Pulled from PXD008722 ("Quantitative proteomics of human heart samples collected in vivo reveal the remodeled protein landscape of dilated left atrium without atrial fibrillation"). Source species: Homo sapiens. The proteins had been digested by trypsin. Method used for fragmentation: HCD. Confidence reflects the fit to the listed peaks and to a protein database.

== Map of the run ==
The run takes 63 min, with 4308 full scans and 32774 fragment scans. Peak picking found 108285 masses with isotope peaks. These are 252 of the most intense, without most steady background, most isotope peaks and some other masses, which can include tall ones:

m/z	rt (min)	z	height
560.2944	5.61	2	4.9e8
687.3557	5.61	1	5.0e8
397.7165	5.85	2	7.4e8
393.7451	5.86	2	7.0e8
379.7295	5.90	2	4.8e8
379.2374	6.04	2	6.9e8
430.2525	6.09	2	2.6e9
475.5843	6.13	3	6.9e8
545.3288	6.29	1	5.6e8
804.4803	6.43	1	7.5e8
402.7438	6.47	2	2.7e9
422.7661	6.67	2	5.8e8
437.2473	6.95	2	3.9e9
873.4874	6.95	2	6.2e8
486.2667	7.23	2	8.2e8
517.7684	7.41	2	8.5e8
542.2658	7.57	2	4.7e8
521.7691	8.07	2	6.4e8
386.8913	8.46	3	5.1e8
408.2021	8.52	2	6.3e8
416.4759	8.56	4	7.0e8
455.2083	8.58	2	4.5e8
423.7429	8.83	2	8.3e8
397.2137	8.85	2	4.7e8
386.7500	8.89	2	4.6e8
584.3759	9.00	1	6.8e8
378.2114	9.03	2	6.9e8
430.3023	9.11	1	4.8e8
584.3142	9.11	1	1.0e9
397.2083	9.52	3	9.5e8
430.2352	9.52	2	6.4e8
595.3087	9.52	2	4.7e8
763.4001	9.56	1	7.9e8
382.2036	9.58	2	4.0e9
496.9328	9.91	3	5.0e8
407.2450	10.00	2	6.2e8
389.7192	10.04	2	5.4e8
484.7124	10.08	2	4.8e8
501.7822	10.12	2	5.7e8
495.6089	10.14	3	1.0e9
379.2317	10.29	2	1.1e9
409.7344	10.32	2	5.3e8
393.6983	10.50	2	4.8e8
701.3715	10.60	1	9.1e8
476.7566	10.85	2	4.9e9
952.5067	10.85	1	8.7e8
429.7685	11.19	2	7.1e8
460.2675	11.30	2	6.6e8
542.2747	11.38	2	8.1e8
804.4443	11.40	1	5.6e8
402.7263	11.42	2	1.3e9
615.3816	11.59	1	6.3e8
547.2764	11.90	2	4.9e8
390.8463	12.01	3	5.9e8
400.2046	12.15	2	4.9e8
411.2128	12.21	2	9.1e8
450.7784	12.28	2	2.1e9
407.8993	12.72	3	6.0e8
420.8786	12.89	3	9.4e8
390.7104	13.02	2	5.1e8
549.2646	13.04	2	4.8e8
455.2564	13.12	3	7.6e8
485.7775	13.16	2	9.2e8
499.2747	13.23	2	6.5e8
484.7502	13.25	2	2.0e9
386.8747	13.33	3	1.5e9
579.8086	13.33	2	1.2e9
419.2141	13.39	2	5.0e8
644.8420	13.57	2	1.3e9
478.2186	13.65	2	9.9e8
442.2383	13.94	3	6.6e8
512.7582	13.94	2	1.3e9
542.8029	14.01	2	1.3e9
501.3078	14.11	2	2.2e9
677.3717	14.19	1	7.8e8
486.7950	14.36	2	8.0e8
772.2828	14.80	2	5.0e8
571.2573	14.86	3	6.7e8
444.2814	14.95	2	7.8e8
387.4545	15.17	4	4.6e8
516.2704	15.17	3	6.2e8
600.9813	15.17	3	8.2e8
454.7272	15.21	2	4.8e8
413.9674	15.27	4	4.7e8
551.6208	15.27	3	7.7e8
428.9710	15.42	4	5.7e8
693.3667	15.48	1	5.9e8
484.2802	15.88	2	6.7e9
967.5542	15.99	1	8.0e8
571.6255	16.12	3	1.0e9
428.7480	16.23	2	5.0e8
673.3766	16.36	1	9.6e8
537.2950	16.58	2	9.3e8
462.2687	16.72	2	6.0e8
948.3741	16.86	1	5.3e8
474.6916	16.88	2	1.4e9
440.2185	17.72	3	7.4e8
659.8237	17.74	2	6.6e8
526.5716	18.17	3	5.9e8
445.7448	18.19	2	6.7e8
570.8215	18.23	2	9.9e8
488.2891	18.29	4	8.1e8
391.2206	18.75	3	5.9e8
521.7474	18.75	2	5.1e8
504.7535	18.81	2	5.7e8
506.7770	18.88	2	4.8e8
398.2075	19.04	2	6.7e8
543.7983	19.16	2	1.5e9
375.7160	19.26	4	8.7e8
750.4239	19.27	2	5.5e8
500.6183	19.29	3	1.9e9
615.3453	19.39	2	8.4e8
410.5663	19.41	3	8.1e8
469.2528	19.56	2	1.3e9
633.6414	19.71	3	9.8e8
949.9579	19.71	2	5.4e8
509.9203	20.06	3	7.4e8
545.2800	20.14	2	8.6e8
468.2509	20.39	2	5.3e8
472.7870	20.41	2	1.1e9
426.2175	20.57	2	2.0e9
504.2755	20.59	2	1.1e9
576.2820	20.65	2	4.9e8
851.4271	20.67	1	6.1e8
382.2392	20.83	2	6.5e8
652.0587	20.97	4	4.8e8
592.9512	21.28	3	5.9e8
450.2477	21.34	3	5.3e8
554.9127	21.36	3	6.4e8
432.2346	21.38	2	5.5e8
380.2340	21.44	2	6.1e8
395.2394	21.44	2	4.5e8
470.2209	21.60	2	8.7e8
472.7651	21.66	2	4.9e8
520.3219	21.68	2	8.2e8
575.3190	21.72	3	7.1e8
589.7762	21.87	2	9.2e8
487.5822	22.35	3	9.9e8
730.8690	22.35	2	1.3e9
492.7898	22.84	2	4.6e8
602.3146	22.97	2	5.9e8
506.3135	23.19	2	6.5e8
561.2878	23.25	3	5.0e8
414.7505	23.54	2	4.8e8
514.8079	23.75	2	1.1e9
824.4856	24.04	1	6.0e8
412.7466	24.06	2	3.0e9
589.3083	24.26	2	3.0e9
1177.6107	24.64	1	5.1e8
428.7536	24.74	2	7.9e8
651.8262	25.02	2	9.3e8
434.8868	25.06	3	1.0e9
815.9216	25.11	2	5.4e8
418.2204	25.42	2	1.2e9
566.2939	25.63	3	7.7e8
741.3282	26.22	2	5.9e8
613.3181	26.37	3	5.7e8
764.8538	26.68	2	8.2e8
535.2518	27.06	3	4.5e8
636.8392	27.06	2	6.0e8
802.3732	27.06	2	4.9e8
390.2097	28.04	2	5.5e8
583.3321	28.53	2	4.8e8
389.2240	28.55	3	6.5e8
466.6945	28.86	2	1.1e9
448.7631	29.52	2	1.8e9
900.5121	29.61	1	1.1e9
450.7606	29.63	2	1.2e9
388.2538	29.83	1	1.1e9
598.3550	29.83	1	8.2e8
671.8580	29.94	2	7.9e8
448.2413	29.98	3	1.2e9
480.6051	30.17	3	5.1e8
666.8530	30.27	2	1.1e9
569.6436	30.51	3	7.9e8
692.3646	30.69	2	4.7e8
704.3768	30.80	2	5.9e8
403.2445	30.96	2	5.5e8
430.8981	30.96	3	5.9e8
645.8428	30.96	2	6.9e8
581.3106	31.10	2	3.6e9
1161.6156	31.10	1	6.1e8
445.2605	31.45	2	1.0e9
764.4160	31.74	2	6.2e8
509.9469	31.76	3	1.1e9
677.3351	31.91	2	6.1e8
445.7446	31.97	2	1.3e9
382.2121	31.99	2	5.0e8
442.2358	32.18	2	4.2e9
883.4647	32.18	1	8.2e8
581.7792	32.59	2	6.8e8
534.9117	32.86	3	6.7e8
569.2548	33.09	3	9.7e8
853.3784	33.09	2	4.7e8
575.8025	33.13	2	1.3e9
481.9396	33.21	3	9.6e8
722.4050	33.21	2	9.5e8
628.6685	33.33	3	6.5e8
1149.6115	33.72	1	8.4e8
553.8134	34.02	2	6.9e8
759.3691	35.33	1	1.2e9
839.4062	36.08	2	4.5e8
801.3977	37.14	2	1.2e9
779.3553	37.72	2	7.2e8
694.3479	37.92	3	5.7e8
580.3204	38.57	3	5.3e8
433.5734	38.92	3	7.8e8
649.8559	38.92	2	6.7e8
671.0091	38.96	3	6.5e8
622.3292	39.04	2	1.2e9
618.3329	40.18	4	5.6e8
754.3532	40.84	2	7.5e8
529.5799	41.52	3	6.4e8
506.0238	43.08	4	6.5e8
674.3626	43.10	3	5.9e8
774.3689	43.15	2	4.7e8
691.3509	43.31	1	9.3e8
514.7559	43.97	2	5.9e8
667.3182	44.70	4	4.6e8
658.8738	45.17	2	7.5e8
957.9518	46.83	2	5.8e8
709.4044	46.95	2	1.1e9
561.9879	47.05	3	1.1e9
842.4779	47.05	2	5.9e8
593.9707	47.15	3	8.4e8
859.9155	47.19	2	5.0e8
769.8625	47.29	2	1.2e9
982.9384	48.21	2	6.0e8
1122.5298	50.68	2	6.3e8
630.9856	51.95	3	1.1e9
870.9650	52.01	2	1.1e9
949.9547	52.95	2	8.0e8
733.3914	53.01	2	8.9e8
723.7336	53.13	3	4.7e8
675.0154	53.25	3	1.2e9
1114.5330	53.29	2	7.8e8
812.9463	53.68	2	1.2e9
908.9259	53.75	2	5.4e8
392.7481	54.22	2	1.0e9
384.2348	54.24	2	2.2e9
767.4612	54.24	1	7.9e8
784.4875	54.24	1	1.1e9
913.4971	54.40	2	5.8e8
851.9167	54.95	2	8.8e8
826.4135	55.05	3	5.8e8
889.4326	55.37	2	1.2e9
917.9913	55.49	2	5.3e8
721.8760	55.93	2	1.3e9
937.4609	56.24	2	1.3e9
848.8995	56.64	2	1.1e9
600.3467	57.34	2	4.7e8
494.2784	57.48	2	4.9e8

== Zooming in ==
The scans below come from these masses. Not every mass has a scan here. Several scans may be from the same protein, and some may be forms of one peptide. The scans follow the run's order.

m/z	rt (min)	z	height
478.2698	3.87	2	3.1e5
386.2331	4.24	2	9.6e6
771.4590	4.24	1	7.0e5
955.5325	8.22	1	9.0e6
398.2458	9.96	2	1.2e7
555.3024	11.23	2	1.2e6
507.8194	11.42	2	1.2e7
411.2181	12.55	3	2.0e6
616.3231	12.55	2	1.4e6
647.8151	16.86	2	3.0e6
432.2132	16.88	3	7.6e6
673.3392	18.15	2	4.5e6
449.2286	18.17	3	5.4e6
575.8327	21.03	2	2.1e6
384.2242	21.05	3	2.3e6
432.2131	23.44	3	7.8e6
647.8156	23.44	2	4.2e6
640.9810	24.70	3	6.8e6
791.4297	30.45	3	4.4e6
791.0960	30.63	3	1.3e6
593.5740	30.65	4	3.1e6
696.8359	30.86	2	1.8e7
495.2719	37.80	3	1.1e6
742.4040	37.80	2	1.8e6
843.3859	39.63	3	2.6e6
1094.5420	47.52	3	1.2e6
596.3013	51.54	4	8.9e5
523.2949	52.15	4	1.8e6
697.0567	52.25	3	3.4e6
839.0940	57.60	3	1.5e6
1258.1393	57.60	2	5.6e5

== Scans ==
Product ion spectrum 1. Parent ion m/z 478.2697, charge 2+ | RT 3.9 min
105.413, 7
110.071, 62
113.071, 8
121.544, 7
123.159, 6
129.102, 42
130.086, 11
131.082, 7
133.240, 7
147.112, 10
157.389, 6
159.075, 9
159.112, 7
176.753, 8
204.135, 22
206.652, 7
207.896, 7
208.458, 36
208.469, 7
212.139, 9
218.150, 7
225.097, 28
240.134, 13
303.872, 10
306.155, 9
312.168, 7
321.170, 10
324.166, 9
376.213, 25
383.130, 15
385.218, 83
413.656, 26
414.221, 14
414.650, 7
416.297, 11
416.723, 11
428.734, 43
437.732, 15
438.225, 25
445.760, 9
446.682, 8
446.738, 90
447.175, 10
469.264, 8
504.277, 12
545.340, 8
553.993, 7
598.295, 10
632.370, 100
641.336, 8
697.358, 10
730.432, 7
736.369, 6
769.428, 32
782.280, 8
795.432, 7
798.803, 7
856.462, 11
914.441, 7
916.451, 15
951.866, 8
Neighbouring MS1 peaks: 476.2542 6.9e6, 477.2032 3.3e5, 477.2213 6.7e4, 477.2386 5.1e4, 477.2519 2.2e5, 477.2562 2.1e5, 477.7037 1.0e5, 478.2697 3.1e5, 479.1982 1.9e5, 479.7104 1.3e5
Match: VSHSELRK (confidence 0.99)
What each peak is: 110.071 [immonium H], 129.102 [y1-H2O], 130.086 [y1-NH3], 147.112 [y1], 159.112 [a2], 225.097 [int SH], 306.155 [b3-H2O], 324.166 [b3], 376.213 [y6-H2O++], 385.218 [y6++], 416.297 [y3], 428.734 [y7++], 469.264 [p-H2O++], 545.340 [y4], 632.370 [y5], 769.428 [y6], 856.462 [y7]

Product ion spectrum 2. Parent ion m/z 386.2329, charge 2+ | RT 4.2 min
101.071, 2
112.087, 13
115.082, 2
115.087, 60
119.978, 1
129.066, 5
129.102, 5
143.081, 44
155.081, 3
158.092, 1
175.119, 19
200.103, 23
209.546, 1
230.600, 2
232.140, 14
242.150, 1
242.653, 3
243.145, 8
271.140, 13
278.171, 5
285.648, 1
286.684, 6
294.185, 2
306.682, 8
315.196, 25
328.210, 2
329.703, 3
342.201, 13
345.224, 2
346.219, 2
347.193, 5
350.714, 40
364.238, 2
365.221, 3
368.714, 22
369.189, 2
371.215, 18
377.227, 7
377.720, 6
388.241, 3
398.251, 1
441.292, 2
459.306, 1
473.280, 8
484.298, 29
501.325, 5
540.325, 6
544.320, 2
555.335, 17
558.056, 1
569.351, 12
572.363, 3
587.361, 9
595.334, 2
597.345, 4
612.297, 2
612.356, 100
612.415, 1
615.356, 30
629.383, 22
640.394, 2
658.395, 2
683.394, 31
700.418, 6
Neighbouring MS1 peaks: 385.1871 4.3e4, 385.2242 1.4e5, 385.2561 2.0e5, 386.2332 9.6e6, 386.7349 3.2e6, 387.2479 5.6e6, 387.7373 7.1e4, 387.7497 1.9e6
Match: AAGAIRGR (confidence 0.99)
What each peak is: 101.071 [int AG-CO], 112.087 [immonium R-NH3], 115.087 [a2], 129.066 [int AG], 143.081 [b2], 158.092 [y1-NH3], 175.119 [y1], 200.103 [b3], 232.140 [y2], 242.150 [int GAI], 242.653 [y4-NH3++], 243.145 [a4], 271.140 [b4], 278.171 [y5-NH3++], 286.684 [y5++], 306.682 [y6-NH3++], 315.196 [y6++], 342.201 [y7-NH3++], 350.714 [y7++], 371.215 [y3-NH3], 377.227 [p-H2O++], 377.720 [p-NH3++], 388.241 [y3], 398.251 [int GAIR], 484.298 [y4-NH3], 501.325 [y4], 540.325 [b6], 555.335 [y5-NH3], 569.351 [a7], 572.363 [y5], 597.345 [b7], 612.356 [y6-NH3], 629.383 [y6], 683.394 [y7-NH3], 700.418 [y7]

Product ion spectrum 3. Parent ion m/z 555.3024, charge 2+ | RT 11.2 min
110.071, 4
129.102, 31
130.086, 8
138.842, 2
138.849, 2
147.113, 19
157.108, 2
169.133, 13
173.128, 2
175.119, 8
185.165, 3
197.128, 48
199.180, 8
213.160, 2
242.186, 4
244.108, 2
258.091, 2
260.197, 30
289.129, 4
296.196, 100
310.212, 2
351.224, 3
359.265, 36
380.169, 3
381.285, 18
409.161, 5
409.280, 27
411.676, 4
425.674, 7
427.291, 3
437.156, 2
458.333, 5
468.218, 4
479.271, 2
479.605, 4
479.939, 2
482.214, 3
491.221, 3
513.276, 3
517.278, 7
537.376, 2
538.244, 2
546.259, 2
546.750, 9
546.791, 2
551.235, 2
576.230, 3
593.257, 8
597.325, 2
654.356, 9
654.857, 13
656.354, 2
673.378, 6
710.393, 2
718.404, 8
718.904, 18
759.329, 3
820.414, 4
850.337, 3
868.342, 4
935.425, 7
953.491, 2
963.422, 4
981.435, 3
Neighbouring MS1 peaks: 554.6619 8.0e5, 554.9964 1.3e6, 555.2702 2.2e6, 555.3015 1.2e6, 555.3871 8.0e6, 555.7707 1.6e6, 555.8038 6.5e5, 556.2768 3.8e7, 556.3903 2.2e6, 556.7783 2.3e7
Match: unidentified

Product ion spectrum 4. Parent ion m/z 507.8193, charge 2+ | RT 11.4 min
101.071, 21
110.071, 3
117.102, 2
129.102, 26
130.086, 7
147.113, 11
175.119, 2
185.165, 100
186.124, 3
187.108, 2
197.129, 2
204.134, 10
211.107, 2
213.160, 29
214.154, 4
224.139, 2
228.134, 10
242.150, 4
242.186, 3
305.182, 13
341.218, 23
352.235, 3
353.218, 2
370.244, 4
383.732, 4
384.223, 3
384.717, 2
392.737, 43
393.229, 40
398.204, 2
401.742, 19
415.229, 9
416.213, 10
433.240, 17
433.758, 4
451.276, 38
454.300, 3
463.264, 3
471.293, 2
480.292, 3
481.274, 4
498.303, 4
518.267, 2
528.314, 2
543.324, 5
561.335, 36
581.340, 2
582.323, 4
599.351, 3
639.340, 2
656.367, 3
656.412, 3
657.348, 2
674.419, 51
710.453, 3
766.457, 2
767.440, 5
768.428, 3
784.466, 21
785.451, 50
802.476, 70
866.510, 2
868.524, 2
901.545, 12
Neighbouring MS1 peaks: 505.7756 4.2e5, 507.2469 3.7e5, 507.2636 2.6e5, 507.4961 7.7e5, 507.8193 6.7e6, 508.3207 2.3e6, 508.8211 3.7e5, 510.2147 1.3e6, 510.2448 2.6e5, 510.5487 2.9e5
Match: LVQLKQTGK (confidence 0.99)
What each peak is: 101.071 [immonium Q], 129.102 [y1-H2O], 130.086 [y1-NH3], 147.113 [y1], 185.165 [a2], 186.124 [y2-H2O], 187.108 [y2-NH3], 204.134 [y2], 213.160 [b2], 214.154 [int QL-CO], 228.134 [int VQ], 242.150 [int QL], 242.186 [int LK], 305.182 [y3], 341.218 [b3], 370.244 [int QLK], 392.737 [y7-H2O++], 393.229 [y7-NH3++], 401.742 [y7++], 415.229 [y4-H2O], 416.213 [y4-NH3], 433.240 [y4], 451.276 [y8++], 454.300 [b4], 471.293 [int LKQT], 498.303 [int QLKQ], 543.324 [y5-H2O], 561.335 [y5], 656.412 [y6-H2O], 674.419 [y6], 710.453 [b6], 784.466 [y7-H2O], 785.451 [y7-NH3], 802.476 [y7], 868.524 [b8], 901.545 [y8]

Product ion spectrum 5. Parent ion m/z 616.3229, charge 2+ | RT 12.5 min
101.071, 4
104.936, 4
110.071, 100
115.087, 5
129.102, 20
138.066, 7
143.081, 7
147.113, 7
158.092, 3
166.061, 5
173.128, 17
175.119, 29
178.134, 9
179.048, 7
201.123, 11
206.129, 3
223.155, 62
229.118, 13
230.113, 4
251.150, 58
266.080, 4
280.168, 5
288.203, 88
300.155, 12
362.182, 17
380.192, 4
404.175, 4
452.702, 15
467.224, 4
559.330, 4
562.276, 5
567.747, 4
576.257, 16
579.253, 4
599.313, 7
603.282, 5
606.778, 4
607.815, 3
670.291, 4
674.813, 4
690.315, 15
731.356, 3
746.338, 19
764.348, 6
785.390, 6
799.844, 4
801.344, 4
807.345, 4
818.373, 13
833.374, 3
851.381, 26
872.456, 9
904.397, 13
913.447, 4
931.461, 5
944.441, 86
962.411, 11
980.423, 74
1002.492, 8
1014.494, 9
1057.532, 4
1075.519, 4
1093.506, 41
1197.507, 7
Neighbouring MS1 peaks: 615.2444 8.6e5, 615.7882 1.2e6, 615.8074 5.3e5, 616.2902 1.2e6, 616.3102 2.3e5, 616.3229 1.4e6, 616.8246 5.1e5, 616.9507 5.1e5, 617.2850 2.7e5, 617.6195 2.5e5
Match: SITQQDRDLR (confidence 0.90)
What each peak is: 101.071 [immonium Q], 158.092 [y1-NH3], 173.128 [a2], 175.119 [y1], 201.123 [b2], 288.203 [y2], 559.330 [y4], 607.815 [p-NH3++], 785.390 [y6-NH3], 913.447 [y7-NH3], 944.441 [b8], 1014.494 [y8-NH3], 1057.532 [b9]

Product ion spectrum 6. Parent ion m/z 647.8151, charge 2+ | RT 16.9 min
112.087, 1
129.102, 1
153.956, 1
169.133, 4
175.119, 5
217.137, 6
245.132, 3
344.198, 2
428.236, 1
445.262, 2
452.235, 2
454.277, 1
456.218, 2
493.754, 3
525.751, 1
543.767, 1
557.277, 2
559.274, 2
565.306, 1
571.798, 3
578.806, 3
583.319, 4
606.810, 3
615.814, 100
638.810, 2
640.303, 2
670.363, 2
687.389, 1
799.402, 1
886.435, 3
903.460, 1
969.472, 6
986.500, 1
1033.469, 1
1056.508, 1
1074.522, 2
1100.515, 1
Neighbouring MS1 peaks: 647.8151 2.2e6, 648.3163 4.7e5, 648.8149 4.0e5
Match: LMM[Oxidation]SELENRR (confidence 0.99)
What each peak is: 112.087 [immonium R-NH3], 175.119 [y1], 217.137 [a2], 245.132 [b2], 344.198 [y5++], 428.236 [y3-NH3], 445.262 [y3], 452.235 [y7++], 493.754 [y8-CH4SO++], 525.751 [y8++], 557.277 [y4-NH3], 615.814 [p-CH4SO++], 638.810 [p-H2O++], 670.363 [y5-NH3], 687.389 [y5], 799.402 [y6-NH3], 886.435 [y7-NH3], 903.460 [y7], 986.500 [y8-CH4SO], 1033.469 [y8-NH3], 1056.508 [b9-CH4SO]

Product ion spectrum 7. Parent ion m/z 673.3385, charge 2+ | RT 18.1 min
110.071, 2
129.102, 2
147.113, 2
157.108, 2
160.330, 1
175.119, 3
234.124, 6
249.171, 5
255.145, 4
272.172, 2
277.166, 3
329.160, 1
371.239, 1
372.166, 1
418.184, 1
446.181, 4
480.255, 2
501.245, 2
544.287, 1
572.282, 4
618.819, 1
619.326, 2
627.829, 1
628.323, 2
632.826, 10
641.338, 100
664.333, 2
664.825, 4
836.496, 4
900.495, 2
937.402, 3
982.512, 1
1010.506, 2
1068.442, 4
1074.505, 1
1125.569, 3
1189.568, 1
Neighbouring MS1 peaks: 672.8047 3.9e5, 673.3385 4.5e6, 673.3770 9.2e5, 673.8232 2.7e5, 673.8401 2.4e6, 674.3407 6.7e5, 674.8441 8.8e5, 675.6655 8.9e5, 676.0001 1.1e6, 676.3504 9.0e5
Match: RC[Carbamidomethyl]EPIAM[Oxidation]TVPR (confidence 0.90)
What each peak is: 157.108 [y1-H2O], 175.119 [y1], 255.145 [y2-NH3], 272.172 [y2], 371.239 [y3], 418.184 [a3], 446.181 [b3], 619.326 [y5], 641.338 [p-CH4SO++], 664.333 [p-H2O++], 664.825 [p-NH3++], 836.496 [y8-CH4SO], 900.495 [y8], 1010.506 [b9-CH4SO], 1074.505 [b9], 1125.569 [y10-CH4SO], 1189.568 [y10]

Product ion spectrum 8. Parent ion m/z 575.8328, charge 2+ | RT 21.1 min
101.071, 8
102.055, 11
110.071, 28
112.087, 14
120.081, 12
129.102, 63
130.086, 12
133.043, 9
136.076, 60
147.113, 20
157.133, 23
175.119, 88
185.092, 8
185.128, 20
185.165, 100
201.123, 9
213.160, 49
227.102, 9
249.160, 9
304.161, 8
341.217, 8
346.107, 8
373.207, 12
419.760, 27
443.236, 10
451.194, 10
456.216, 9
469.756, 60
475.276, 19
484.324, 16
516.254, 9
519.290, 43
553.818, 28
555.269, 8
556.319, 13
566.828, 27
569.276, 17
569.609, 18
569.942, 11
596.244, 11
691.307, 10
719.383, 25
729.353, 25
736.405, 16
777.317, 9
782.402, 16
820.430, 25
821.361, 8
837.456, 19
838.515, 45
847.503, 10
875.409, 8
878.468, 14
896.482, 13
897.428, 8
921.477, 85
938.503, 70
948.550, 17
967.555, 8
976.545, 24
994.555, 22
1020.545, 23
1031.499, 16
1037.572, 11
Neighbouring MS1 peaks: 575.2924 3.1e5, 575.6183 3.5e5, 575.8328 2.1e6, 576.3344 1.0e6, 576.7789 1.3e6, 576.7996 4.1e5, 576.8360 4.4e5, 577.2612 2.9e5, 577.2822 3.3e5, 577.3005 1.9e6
Match: IVTTYIRER (confidence 0.99)
What each peak is: 102.055 [immonium E], 112.087 [immonium R-NH3], 136.076 [immonium Y], 175.119 [y1], 185.165 [a2], 201.123 [int VT], 213.160 [b2], 304.161 [y2], 443.236 [y3-NH3], 469.756 [y7++], 519.290 [y8++], 556.319 [y4-NH3], 566.828 [p-H2O++], 719.383 [y5-NH3], 736.405 [y5], 820.430 [y6-NH3], 837.456 [y6], 847.503 [b7], 921.477 [y7-NH3], 938.503 [y7], 948.550 [a8], 976.545 [b8], 1020.545 [y8-NH3], 1037.572 [y8]

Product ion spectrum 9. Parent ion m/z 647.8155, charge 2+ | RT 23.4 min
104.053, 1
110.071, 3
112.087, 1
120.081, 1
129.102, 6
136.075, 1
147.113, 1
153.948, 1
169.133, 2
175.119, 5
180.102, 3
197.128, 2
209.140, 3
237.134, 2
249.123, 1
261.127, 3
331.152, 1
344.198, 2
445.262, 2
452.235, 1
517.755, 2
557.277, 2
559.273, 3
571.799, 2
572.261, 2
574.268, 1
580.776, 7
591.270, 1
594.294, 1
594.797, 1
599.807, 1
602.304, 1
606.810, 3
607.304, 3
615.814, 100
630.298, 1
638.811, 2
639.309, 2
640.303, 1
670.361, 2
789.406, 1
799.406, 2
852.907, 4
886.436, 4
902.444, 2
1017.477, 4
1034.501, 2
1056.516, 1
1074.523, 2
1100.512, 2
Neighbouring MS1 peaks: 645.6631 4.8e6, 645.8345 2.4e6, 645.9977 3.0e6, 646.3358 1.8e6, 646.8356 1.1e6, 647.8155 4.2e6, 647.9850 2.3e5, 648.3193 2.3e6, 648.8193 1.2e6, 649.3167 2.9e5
The same precursor as scan 6, but 7 min later. A modification may sit on another residue here, which would move the fragments between the two sites. Recurring here: scan 6's y1, y3, y5++ and y7++.
Match: LM[Oxidation]MSELENRR (confidence 0.99)
What each peak is: 104.053 [immonium M], 112.087 [immonium R-NH3], 175.119 [y1], 197.128 [b2-CH4SO], 261.127 [b2], 344.198 [y5++], 445.262 [y3], 452.235 [y7++], 517.755 [y8++], 557.277 [y4-NH3], 559.273 [y9-CH4SO++], 591.270 [y9++], 615.814 [p-CH4SO++], 638.811 [p-H2O++], 639.309 [p-H2O++ isotope], 670.361 [y5-NH3], 799.406 [y6-NH3], 886.436 [y7-NH3], 1017.477 [y8-NH3], 1034.501 [y8], 1056.516 [b9-CH4SO]

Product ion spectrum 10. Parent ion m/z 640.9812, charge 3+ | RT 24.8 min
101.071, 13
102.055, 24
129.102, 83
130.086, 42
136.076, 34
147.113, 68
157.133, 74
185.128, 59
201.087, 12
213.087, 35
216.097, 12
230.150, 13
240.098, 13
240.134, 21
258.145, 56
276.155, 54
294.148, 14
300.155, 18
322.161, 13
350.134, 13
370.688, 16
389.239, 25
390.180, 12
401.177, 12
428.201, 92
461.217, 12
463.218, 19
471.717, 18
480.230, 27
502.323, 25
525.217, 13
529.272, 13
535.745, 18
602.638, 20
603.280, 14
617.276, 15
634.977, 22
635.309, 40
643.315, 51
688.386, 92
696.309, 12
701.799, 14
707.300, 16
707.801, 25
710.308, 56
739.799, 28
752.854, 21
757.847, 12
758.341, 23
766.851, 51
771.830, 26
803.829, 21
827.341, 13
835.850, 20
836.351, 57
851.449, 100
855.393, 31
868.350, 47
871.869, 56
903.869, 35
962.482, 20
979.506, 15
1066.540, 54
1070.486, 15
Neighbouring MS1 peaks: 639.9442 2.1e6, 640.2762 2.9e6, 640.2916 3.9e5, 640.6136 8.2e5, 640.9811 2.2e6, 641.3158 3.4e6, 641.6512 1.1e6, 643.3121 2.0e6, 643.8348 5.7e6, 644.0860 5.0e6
Match: DERKNPDSQYGELIEK (confidence 0.99)
What each peak is: 101.071 [immonium Q], 102.055 [immonium E], 129.102 [y1-H2O], 130.086 [y1-NH3], 136.076 [immonium Y], 147.113 [y1], 213.087 [int PD], 216.097 [int SQ], 258.145 [y2-H2O], 276.155 [y2], 300.155 [int GEL], 322.161 [b5++], 350.134 [int YGE], 370.688 [b6++], 389.239 [y3], 401.177 [b3], 428.201 [b7++], 463.218 [int YGEL], 471.717 [b8++], 502.323 [y4], 529.272 [b4], 535.745 [b9++], 602.638 [y15+++], 617.276 [b10++], 634.977 [p-H2O+++], 635.309 [p-NH3+++], 643.315 [b5], 688.386 [y6], 701.799 [b12-NH3++], 710.308 [b12++], 757.847 [b13-H2O++], 758.341 [b13-NH3++], 766.851 [b13++], 851.449 [y7], 855.393 [b7], 962.482 [y8-NH3], 979.506 [y8], 1066.540 [y9], 1070.486 [b9]

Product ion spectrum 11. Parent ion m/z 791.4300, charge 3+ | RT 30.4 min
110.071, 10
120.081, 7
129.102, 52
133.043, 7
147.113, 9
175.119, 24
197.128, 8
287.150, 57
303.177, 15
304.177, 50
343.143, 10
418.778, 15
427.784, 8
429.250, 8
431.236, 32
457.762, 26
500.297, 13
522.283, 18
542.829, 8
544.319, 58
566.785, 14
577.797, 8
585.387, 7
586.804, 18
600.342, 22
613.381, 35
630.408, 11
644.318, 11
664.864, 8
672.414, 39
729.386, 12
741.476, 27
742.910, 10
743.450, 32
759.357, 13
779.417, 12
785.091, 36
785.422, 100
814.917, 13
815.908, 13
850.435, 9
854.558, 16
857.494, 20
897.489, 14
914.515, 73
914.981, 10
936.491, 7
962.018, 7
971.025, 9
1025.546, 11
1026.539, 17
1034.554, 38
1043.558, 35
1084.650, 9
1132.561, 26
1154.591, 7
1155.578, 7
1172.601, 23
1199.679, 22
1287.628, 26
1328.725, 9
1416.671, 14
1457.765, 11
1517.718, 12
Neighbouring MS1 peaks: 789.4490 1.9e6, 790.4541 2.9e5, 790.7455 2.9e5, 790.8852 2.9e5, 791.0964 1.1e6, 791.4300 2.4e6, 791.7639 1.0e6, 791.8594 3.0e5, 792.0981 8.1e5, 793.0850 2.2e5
Match: FRPVLKLTEDEEGNAKLQQR as its M+1 isotope (confidence 0.99)
What each peak is: 120.081 [immonium F], 175.119 [y1], 197.128 [int PV], 287.150 [b2-NH3], 303.177 [y2], 304.177 [b2], 418.778 [b7-H2O++], 427.784 [b7++], 429.250 [y7++], 431.236 [y3], 457.762 [y8++], 500.297 [b4], 522.283 [y9++], 542.829 [b9++], 544.319 [y4], 577.797 [y10-H2O++], 585.387 [a5], 586.804 [y10++], 600.342 [b10++], 613.381 [b5], 644.318 [y11++], 664.864 [b11++], 672.414 [y5], 729.386 [b12++], 741.476 [b6], 743.450 [y6], 759.357 [y13++], 785.091 [p-H2O+++], 785.422 [p-NH3+++], 814.917 [b14++], 815.908 [y14++], 850.435 [b15++], 854.558 [b7], 857.494 [y7], 897.489 [y8-NH3], 914.515 [y8], 936.491 [y16++], 962.018 [b17-H2O++], 971.025 [b17++], 1025.546 [y9-H2O], 1026.539 [y9-NH3], 1034.554 [y18++], 1043.558 [y9], 1084.650 [b9], 1154.591 [y10-H2O], 1155.578 [y10-NH3], 1172.601 [y10], 1199.679 [b10], 1287.628 [y11], 1328.725 [b11], 1416.671 [y12], 1457.765 [b12], 1517.718 [y13]

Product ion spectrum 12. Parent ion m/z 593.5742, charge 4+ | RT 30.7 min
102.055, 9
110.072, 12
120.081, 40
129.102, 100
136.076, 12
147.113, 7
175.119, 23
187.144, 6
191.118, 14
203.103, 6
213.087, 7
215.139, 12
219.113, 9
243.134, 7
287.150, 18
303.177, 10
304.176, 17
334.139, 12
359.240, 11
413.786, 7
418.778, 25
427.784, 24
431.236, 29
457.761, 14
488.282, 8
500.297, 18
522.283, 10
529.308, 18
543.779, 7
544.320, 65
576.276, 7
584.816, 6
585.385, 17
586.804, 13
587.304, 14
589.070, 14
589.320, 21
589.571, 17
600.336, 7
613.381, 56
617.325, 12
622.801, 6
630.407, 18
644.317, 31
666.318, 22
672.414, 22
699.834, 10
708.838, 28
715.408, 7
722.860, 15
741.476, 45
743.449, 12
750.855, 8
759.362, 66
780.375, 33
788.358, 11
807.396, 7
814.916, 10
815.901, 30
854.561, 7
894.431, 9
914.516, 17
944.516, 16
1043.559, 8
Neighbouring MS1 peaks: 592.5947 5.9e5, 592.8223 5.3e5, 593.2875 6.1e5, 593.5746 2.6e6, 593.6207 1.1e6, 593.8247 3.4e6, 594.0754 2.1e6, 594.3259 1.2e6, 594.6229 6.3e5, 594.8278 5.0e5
Match: FRPVLKLTEDEEGNAKLQQR (confidence 0.99)
What each peak is: 102.055 [immonium E], 120.081 [immonium F], 175.119 [y1], 187.144 [int LT-CO], 215.139 [int LT], 287.150 [b2-NH3], 303.177 [y2], 304.176 [b2], 418.778 [b7-H2O++], 427.784 [b7++], 431.236 [y3], 457.761 [y8++], 500.297 [b4], 522.283 [y9++], 544.320 [y4], 585.385 [a5], 586.804 [y10++], 587.304 [y10++ isotope], 589.070 [p-H2O++++], 589.320 [p-NH3++++], 589.571 [p-NH3++++ isotope], 600.336 [b10++], 613.381 [b5], 644.317 [y11++], 672.414 [y5], 699.834 [y12-H2O++], 708.838 [y12++], 741.476 [b6], 743.449 [y6], 750.855 [y13-NH3++], 759.362 [y13++], 807.396 [y14-NH3++], 814.916 [b14++], 815.901 [y14++], 854.561 [b7], 914.516 [y8], 1043.559 [y9]

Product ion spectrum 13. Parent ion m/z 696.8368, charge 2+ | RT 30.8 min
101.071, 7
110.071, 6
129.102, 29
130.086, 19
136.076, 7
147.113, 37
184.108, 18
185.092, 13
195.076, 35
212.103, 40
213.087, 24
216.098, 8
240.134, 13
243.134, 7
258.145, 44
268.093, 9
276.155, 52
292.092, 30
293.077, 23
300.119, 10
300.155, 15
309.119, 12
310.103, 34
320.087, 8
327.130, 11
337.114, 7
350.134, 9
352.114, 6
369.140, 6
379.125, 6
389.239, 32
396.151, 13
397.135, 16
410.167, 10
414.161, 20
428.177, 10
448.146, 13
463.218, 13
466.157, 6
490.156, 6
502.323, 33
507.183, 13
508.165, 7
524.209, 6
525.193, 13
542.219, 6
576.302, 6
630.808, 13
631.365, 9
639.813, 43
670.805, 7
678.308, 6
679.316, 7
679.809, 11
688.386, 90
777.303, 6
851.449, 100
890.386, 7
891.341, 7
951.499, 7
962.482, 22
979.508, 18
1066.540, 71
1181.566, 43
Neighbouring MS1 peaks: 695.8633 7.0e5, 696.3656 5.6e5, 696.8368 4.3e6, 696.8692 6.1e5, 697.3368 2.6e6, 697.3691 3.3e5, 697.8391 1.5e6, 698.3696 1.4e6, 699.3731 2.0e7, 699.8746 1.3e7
Relative to scan 10, this peptide measures about 528.26 Da lighter. Recurring here: that scan's y1, y2, y3, y4, y6, y7, y8 and y9. Moved by the same mass: scan 10's b7 to 327.130 (b3 here), b9 to 542.219 (b5 here).
Match: NPDSQYGELIEK (confidence 0.99)
What each peak is: 101.071 [immonium Q], 129.102 [y1-H2O], 130.086 [y1-NH3], 136.076 [immonium Y], 147.113 [y1], 184.108 [a2], 185.092 [int PD-CO], 195.076 [b2-NH3], 212.103 [b2], 213.087 [int PD], 216.098 [int SQ], 243.134 [int EL], 258.145 [y2-H2O], 276.155 [y2], 300.119 [int PDS], 300.155 [int GEL], 309.119 [b3-H2O], 310.103 [b3-NH3], 327.130 [b3], 350.134 [int YGE], 389.239 [y3], 396.151 [b4-H2O], 397.135 [b4-NH3], 414.161 [b4], 428.177 [int PDSQ], 463.218 [int YGEL], 502.323 [y4], 524.209 [b5-H2O], 525.193 [b5-NH3], 542.219 [b5], 630.808 [y11-H2O++], 631.365 [y5], 639.813 [y11++], 688.386 [y6], 851.449 [y7], 891.341 [b8], 962.482 [y8-NH3], 979.508 [y8], 1066.540 [y9], 1181.566 [y10]

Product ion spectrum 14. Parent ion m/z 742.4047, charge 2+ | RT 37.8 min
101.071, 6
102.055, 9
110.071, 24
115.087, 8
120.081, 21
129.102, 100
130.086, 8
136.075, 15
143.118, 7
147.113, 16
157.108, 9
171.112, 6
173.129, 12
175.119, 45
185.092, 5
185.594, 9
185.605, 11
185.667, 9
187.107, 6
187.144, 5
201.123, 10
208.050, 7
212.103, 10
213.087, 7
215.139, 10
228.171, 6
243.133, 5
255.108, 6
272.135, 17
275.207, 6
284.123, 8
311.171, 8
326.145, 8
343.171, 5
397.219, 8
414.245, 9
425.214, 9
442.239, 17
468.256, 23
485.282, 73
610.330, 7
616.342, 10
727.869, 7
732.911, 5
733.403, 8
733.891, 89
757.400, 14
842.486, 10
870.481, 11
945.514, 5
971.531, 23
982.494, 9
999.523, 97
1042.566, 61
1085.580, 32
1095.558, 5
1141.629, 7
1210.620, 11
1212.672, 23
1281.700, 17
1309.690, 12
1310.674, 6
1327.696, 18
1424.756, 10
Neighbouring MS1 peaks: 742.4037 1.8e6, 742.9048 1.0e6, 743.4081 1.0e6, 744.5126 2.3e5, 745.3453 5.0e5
Match: RDAVPAFIEPNVR (confidence 0.99)
What each peak is: 102.055 [immonium E], 120.081 [immonium F], 143.118 [int AV-CO], 157.108 [y1-H2O], 171.112 [int AV], 175.119 [y1], 212.103 [int PN], 215.139 [int IE-CO], 243.133 [int IE], 255.108 [b2-NH3], 272.135 [b2], 311.171 [int PNV], 326.145 [b3-NH3], 343.171 [b3], 414.245 [a4], 425.214 [b4-NH3], 442.239 [b4], 468.256 [y4-NH3], 485.282 [y4], 610.330 [b6], 733.403 [p-H2O++], 733.891 [p-NH3++], 757.400 [b7], 842.486 [a8], 870.481 [b8], 945.514 [y8], 971.531 [a9], 982.494 [b9-NH3], 999.523 [b9], 1042.566 [y9], 1141.629 [y10], 1210.620 [b11], 1212.672 [y11], 1281.700 [a12], 1309.690 [b12], 1310.674 [y12-NH3], 1327.696 [y12]

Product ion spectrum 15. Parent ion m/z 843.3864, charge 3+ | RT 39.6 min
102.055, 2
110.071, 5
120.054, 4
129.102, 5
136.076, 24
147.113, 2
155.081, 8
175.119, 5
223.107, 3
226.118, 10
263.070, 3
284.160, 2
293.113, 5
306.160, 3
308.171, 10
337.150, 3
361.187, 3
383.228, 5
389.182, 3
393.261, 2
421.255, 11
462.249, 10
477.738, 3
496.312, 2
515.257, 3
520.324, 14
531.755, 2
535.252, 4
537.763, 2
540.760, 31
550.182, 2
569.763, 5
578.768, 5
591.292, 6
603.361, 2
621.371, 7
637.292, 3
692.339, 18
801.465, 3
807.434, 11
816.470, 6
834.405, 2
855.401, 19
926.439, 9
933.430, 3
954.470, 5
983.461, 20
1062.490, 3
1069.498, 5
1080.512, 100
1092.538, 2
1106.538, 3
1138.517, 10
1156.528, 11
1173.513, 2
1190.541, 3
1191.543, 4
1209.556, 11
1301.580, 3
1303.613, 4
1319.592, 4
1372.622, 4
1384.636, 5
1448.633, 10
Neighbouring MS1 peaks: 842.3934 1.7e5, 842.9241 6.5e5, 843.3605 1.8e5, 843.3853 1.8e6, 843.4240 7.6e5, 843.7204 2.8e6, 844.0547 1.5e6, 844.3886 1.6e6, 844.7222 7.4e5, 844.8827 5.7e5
Match: VAHIVTGEM[Oxidation]DSYEPGAYTEGVMR (confidence 0.99)
What each peak is: 102.055 [immonium E], 110.071 [immonium H], 136.076 [immonium Y], 155.081 [int PG], 175.119 [y1], 226.118 [int PGA], 263.070 [int M[Oxidation]D], 293.113 [int YE], 306.160 [y2], 308.171 [b3], 389.182 [int PGAY], 393.261 [a4], 421.255 [b4], 462.249 [y4], 477.738 [b9++], 520.324 [b5], 531.755 [y10-H2O++], 535.252 [b10++], 540.760 [y10++], 569.763 [b11-H2O++], 578.768 [b11++], 591.292 [y5], 603.361 [b6-H2O], 621.371 [b6], 692.339 [y6], 807.434 [b8], 855.401 [y7], 926.439 [y8], 954.470 [b9], 983.461 [y9], 1069.498 [b10], 1080.512 [y10], 1092.538 [b11-CH4SO], 1138.517 [b11-H2O], 1156.528 [b11], 1191.543 [y11-H2O], 1209.556 [y11], 1301.580 [b12-H2O], 1319.592 [b12], 1372.622 [y12], 1384.636 [b13-CH4SO], 1448.633 [b13]

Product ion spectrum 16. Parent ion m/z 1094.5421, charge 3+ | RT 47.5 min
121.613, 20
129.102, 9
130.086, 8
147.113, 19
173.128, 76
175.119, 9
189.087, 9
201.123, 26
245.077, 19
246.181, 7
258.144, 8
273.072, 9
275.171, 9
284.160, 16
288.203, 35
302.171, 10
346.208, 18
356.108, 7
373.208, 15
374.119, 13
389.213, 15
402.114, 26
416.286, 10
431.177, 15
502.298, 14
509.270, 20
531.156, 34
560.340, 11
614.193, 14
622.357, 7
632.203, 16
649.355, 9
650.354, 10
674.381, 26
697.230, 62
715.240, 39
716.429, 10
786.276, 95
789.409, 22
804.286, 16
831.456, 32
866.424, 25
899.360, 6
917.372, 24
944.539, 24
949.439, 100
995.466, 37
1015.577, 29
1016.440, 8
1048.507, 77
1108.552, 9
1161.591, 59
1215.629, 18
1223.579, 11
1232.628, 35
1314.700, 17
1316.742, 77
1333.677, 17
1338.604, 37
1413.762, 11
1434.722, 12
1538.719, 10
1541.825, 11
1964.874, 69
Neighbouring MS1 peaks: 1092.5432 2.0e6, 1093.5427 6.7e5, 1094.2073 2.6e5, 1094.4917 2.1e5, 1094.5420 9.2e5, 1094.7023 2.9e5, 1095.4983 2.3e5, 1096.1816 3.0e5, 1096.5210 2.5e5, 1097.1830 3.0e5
Match: unidentified

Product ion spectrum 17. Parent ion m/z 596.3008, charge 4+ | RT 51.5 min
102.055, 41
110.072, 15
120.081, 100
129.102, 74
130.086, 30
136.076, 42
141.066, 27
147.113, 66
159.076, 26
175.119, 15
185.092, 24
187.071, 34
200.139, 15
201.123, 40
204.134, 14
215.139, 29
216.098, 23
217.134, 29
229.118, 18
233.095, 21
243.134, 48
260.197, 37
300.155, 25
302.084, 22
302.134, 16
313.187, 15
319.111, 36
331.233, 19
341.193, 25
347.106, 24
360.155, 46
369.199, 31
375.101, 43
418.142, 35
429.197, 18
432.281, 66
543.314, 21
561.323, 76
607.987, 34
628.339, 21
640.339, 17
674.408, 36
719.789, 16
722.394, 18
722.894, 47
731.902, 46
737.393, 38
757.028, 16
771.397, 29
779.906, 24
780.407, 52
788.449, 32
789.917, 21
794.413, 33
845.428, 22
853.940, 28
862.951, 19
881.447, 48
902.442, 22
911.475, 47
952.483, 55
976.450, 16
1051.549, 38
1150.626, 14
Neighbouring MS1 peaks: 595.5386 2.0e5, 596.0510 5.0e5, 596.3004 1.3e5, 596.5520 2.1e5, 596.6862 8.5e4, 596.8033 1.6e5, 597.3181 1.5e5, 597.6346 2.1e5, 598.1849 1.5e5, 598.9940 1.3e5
Match: none found

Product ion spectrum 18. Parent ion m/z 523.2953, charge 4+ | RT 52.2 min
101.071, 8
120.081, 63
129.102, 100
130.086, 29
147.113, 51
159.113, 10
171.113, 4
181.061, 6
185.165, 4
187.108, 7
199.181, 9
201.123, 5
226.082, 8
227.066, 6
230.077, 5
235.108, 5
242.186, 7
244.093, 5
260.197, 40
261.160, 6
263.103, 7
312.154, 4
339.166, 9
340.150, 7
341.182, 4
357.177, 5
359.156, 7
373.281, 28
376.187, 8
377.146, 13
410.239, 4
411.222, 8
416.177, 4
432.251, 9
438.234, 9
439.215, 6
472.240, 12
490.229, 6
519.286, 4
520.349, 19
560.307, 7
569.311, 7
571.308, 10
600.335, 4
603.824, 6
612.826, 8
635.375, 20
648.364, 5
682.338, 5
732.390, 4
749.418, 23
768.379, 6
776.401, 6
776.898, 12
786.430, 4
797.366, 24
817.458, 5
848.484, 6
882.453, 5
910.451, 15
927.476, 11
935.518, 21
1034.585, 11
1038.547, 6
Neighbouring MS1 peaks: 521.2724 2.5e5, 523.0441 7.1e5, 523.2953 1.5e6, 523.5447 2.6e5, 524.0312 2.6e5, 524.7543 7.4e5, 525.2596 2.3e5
Match: QDLVKDDIKVSVNDFIIK as its M+1 isotope (confidence 0.99)
What each peak is: 101.071 [a1], 120.081 [immonium F], 129.102 [y1-H2O], 130.086 [y1-NH3], 147.113 [y1], 159.113 [int VS-CO], 187.108 [int VS], 226.082 [b2-H2O], 227.066 [b2-NH3], 230.077 [int ND], 235.108 [int DF-CO], 242.186 [y2-H2O], 244.093 [b2], 260.197 [y2], 261.160 [int FI], 263.103 [int DF], 339.166 [b3-H2O], 340.150 [b3-NH3], 341.182 [b6-H2O++], 357.177 [b3], 359.156 [int KDD], 373.281 [y3], 376.187 [int DFI], 377.146 [int NDF], 416.177 [int SVND], 438.234 [b4-H2O], 439.215 [b4-NH3], 472.240 [int KDDI], 490.229 [int NDFI], 519.286 [b9-H2O++], 520.349 [y4], 569.311 [b10-NH3++], 612.826 [b11-NH3++], 635.375 [y5], 682.338 [b6-NH3], 732.390 [y6-NH3], 749.418 [y6], 776.401 [b14-H2O++], 776.898 [b14-NH3++], 797.366 [b7-NH3], 817.458 [y14++], 848.484 [y7], 910.451 [b8-NH3], 927.476 [b8], 935.518 [y8], 1034.585 [y9], 1038.547 [b9-NH3]

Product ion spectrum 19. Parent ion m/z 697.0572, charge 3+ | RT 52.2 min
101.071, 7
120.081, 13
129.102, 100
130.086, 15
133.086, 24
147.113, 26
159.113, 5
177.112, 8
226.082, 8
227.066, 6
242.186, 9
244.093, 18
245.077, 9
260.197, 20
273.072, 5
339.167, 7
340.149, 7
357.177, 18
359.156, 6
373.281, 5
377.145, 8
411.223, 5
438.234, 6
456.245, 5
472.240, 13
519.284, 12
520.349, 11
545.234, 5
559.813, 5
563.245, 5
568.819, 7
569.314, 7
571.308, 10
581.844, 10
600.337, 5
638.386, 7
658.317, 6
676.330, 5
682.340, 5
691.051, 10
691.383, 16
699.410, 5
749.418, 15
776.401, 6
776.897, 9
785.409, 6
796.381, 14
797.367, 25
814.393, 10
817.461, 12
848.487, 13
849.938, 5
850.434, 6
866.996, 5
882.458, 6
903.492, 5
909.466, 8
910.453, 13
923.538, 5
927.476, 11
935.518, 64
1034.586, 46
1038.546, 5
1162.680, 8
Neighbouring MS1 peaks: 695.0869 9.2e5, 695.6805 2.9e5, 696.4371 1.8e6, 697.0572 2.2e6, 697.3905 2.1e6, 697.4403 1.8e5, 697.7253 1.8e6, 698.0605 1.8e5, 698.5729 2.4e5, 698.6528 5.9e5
Match: QDLVKDDIKVSVNDFIIK (confidence 0.99)
What each peak is: 101.071 [a1], 120.081 [immonium F], 129.102 [y1-H2O], 130.086 [y1-NH3], 147.113 [y1], 226.082 [b2-H2O], 227.066 [b2-NH3], 242.186 [y2-H2O], 244.093 [b2], 260.197 [y2], 339.167 [b3-H2O], 340.149 [b3-NH3], 357.177 [b3], 359.156 [int KDD], 373.281 [y3], 377.145 [int NDF], 438.234 [b4-H2O], 456.245 [b4], 472.240 [int KDDI], 519.284 [b9-H2O++], 520.349 [y4], 568.819 [b10-H2O++], 569.314 [b10-NH3++], 581.844 [y10++], 638.386 [y11++], 682.340 [b6-NH3], 691.051 [p-H2O+++], 691.383 [p-NH3+++], 749.418 [y6], 776.401 [b14-H2O++], 776.897 [b14-NH3++], 785.409 [b14++], 796.381 [b7-H2O], 797.367 [b7-NH3], 814.393 [b7], 817.461 [y14++], 848.487 [y7], 849.938 [b15-H2O++], 850.434 [b15-NH3++], 866.996 [y15++], 909.466 [b8-H2O], 910.453 [b8-NH3], 923.538 [y16++], 927.476 [b8], 935.518 [y8], 1034.586 [y9], 1038.546 [b9-NH3], 1162.680 [y10]

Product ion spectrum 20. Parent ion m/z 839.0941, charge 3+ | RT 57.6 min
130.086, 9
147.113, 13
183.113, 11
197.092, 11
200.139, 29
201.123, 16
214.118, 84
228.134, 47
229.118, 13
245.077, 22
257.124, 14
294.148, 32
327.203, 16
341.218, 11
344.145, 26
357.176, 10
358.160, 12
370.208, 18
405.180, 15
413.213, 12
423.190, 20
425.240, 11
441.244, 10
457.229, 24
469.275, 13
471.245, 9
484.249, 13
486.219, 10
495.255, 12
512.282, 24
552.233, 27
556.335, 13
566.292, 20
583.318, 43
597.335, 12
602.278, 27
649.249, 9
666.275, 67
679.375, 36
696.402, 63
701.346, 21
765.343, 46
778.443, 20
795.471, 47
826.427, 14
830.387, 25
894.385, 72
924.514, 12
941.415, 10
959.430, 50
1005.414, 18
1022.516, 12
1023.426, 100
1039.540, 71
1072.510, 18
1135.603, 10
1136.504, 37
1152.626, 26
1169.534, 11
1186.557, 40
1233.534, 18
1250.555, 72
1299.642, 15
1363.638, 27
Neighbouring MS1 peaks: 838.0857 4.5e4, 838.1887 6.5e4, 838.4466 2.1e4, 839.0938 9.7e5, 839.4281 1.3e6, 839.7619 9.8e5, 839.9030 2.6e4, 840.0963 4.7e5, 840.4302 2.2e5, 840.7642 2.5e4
Match: VNINAALVEDIINLEEVNEEM[Oxidation]K (confidence 0.99)
What each peak is: 130.086 [y1-NH3], 147.113 [y1], 197.092 [b2-NH3], 200.139 [int NI-CO], 201.123 [int VE-CO], 214.118 [b2], 228.134 [int NI], 229.118 [int VE], 245.077 [int ED], 257.124 [int NAA], 294.148 [y2], 327.203 [b3], 341.218 [int IIN], 344.145 [int VED], 357.176 [int NLE], 358.160 [int EDI], 370.208 [int INAA], 405.180 [y3-H2O], 413.213 [int NINA], 423.190 [y3], 441.244 [b4], 457.229 [int LVED], 471.245 [int EDII], 486.219 [int NLEE], 495.255 [b5-NH3], 512.282 [b5], 552.233 [y4], 566.292 [b6-NH3], 583.318 [b6], 602.278 [y5-CH4SO], 649.249 [y5-NH3], 666.275 [y5], 679.375 [b7-NH3], 696.402 [b7], 701.346 [y6-CH4SO], 765.343 [y6], 778.443 [b8-NH3], 795.471 [b8], 830.387 [y7-CH4SO], 894.385 [y7], 924.514 [b9], 959.430 [y8-CH4SO], 1005.414 [y8-H2O], 1022.516 [b10-NH3], 1023.426 [y8], 1039.540 [b10], 1072.510 [y9-CH4SO], 1135.603 [b11-NH3], 1136.504 [y9], 1152.626 [b11], 1186.557 [y10-CH4SO], 1233.534 [y10-NH3], 1250.555 [y10], 1299.642 [y11-CH4SO], 1363.638 [y11]

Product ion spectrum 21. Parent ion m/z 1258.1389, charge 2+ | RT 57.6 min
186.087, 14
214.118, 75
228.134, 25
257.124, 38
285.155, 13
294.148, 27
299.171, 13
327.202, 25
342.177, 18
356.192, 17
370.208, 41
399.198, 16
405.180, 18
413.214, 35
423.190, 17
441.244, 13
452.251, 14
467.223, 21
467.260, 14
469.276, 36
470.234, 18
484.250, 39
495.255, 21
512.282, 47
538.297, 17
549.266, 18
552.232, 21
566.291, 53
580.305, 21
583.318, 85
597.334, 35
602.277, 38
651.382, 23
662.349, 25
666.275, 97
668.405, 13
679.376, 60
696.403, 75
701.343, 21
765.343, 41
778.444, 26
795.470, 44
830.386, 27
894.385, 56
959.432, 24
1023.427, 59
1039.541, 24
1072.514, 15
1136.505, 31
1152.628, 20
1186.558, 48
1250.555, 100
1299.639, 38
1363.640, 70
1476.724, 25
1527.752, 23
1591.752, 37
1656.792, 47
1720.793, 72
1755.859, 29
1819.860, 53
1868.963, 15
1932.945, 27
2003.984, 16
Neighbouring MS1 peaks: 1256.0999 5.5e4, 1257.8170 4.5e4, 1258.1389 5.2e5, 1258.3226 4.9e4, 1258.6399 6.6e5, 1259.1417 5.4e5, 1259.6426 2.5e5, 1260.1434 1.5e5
The same neutral mass as scan 20, in a different charge state and at about the same time. Shared peaks include that scan's y4, y5, y6, y7, y8, y9, y10 and y11.
Match: VNINAALVEDIINLEEVNEEM[Oxidation]K (confidence 0.99)
What each peak is: 186.087 [int NA], 214.118 [b2], 228.134 [int NI], 257.124 [int NAA], 294.148 [y2], 299.171 [int INA], 327.202 [b3], 342.177 [int NIN], 370.208 [int INAA], 405.180 [y3-H2O], 413.214 [int NINA], 423.190 [y3], 441.244 [b4], 495.255 [b5-NH3], 512.282 [b5], 552.232 [y4], 566.291 [b6-NH3], 583.318 [b6], 602.277 [y5-CH4SO], 666.275 [y5], 668.405 [a7], 679.376 [b7-NH3], 696.403 [b7], 701.343 [y6-CH4SO], 765.343 [y6], 778.444 [b8-NH3], 795.470 [b8], 830.386 [y7-CH4SO], 894.385 [y7], 959.432 [y8-CH4SO], 1023.427 [y8], 1039.541 [b10], 1072.514 [y9-CH4SO], 1136.505 [y9], 1152.628 [b11], 1186.558 [y10-CH4SO], 1250.555 [y10], 1299.639 [y11-CH4SO], 1363.640 [y11], 1476.724 [y12], 1527.752 [y13-CH4SO], 1591.752 [y13], 1656.792 [y14-CH4SO], 1720.793 [y14], 1755.859 [y15-CH4SO], 1819.860 [y15], 1932.945 [y16], 2003.984 [y17]

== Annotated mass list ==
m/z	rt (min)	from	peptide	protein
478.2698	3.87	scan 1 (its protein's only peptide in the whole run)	VSHSELRK	PSPH (rests on one peptide)
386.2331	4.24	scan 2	AAGAIRGR	CTNNA3
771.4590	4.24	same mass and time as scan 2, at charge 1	AAGAIRGR	CTNNA3
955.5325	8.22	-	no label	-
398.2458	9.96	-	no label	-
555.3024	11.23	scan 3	no label	-
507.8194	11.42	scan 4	LVQLKQTGK	PDHX
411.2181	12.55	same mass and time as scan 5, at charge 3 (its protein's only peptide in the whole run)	SITQQDRDLR	NBEA (rests on one peptide)
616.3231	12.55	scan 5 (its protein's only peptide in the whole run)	SITQQDRDLR	NBEA (rests on one peptide)
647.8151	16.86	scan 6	LMM[Oxidation]SELENRR	AK4
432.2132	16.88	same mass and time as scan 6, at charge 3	LMM[Oxidation]SELENRR	AK4
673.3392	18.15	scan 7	RC[Carbamidomethyl]EPIAM[Oxidation]TVPR	CORO1A
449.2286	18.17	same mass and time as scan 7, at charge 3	RC[Carbamidomethyl]EPIAM[Oxidation]TVPR	CORO1A
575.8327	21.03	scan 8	IVTTYIRER	DNM2
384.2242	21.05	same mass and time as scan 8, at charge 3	IVTTYIRER	DNM2
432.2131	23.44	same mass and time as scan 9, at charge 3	LM[Oxidation]MSELENRR	AK4
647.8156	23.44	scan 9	LM[Oxidation]MSELENRR	AK4
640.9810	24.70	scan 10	DERKNPDSQYGELIEK	CMPK1
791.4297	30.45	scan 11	FRPVLKLTEDEEGNAKLQQR as its M+1 isotope	PDHX
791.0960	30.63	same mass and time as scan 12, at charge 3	FRPVLKLTEDEEGNAKLQQR	PDHX
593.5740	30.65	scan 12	FRPVLKLTEDEEGNAKLQQR	PDHX
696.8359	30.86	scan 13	NPDSQYGELIEK	CMPK1
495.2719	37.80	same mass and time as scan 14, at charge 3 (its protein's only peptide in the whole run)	RDAVPAFIEPNVR	SFXN4 (rests on one peptide)
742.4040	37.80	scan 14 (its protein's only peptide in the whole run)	RDAVPAFIEPNVR	SFXN4 (rests on one peptide)
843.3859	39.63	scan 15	VAHIVTGEM[Oxidation]DSYEPGAYTEGVMR	CTNNA3
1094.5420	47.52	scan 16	no label	-
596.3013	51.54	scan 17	no label	-
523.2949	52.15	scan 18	QDLVKDDIKVSVNDFIIK as its M+1 isotope	PDHX
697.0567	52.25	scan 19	QDLVKDDIKVSVNDFIIK	PDHX
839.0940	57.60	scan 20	VNINAALVEDIINLEEVNEEM[Oxidation]K	MRRF
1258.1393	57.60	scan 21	VNINAALVEDIINLEEVNEEM[Oxidation]K	MRRF

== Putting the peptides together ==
- Scans 2 and 15: 2 peptides of Catenin alpha-3 (CTNNA3, Q9UI47). These scans cover residues 536-543 and 547-569 of its 895 residues.
- Scans 4, 11, 12, 18 and 19: 3 peptides of Pyruvate dehydrogenase protein X component, mitochondrial (PDHX, O00330). These scans cover residues 219-227, 317-334 and 445-464 of its 501 residues.
- Scans 10 and 13: 2 peptides of UMP-CMP kinase (CMPK1, P30085). These scans cover residues 40-55 of its 196 residues.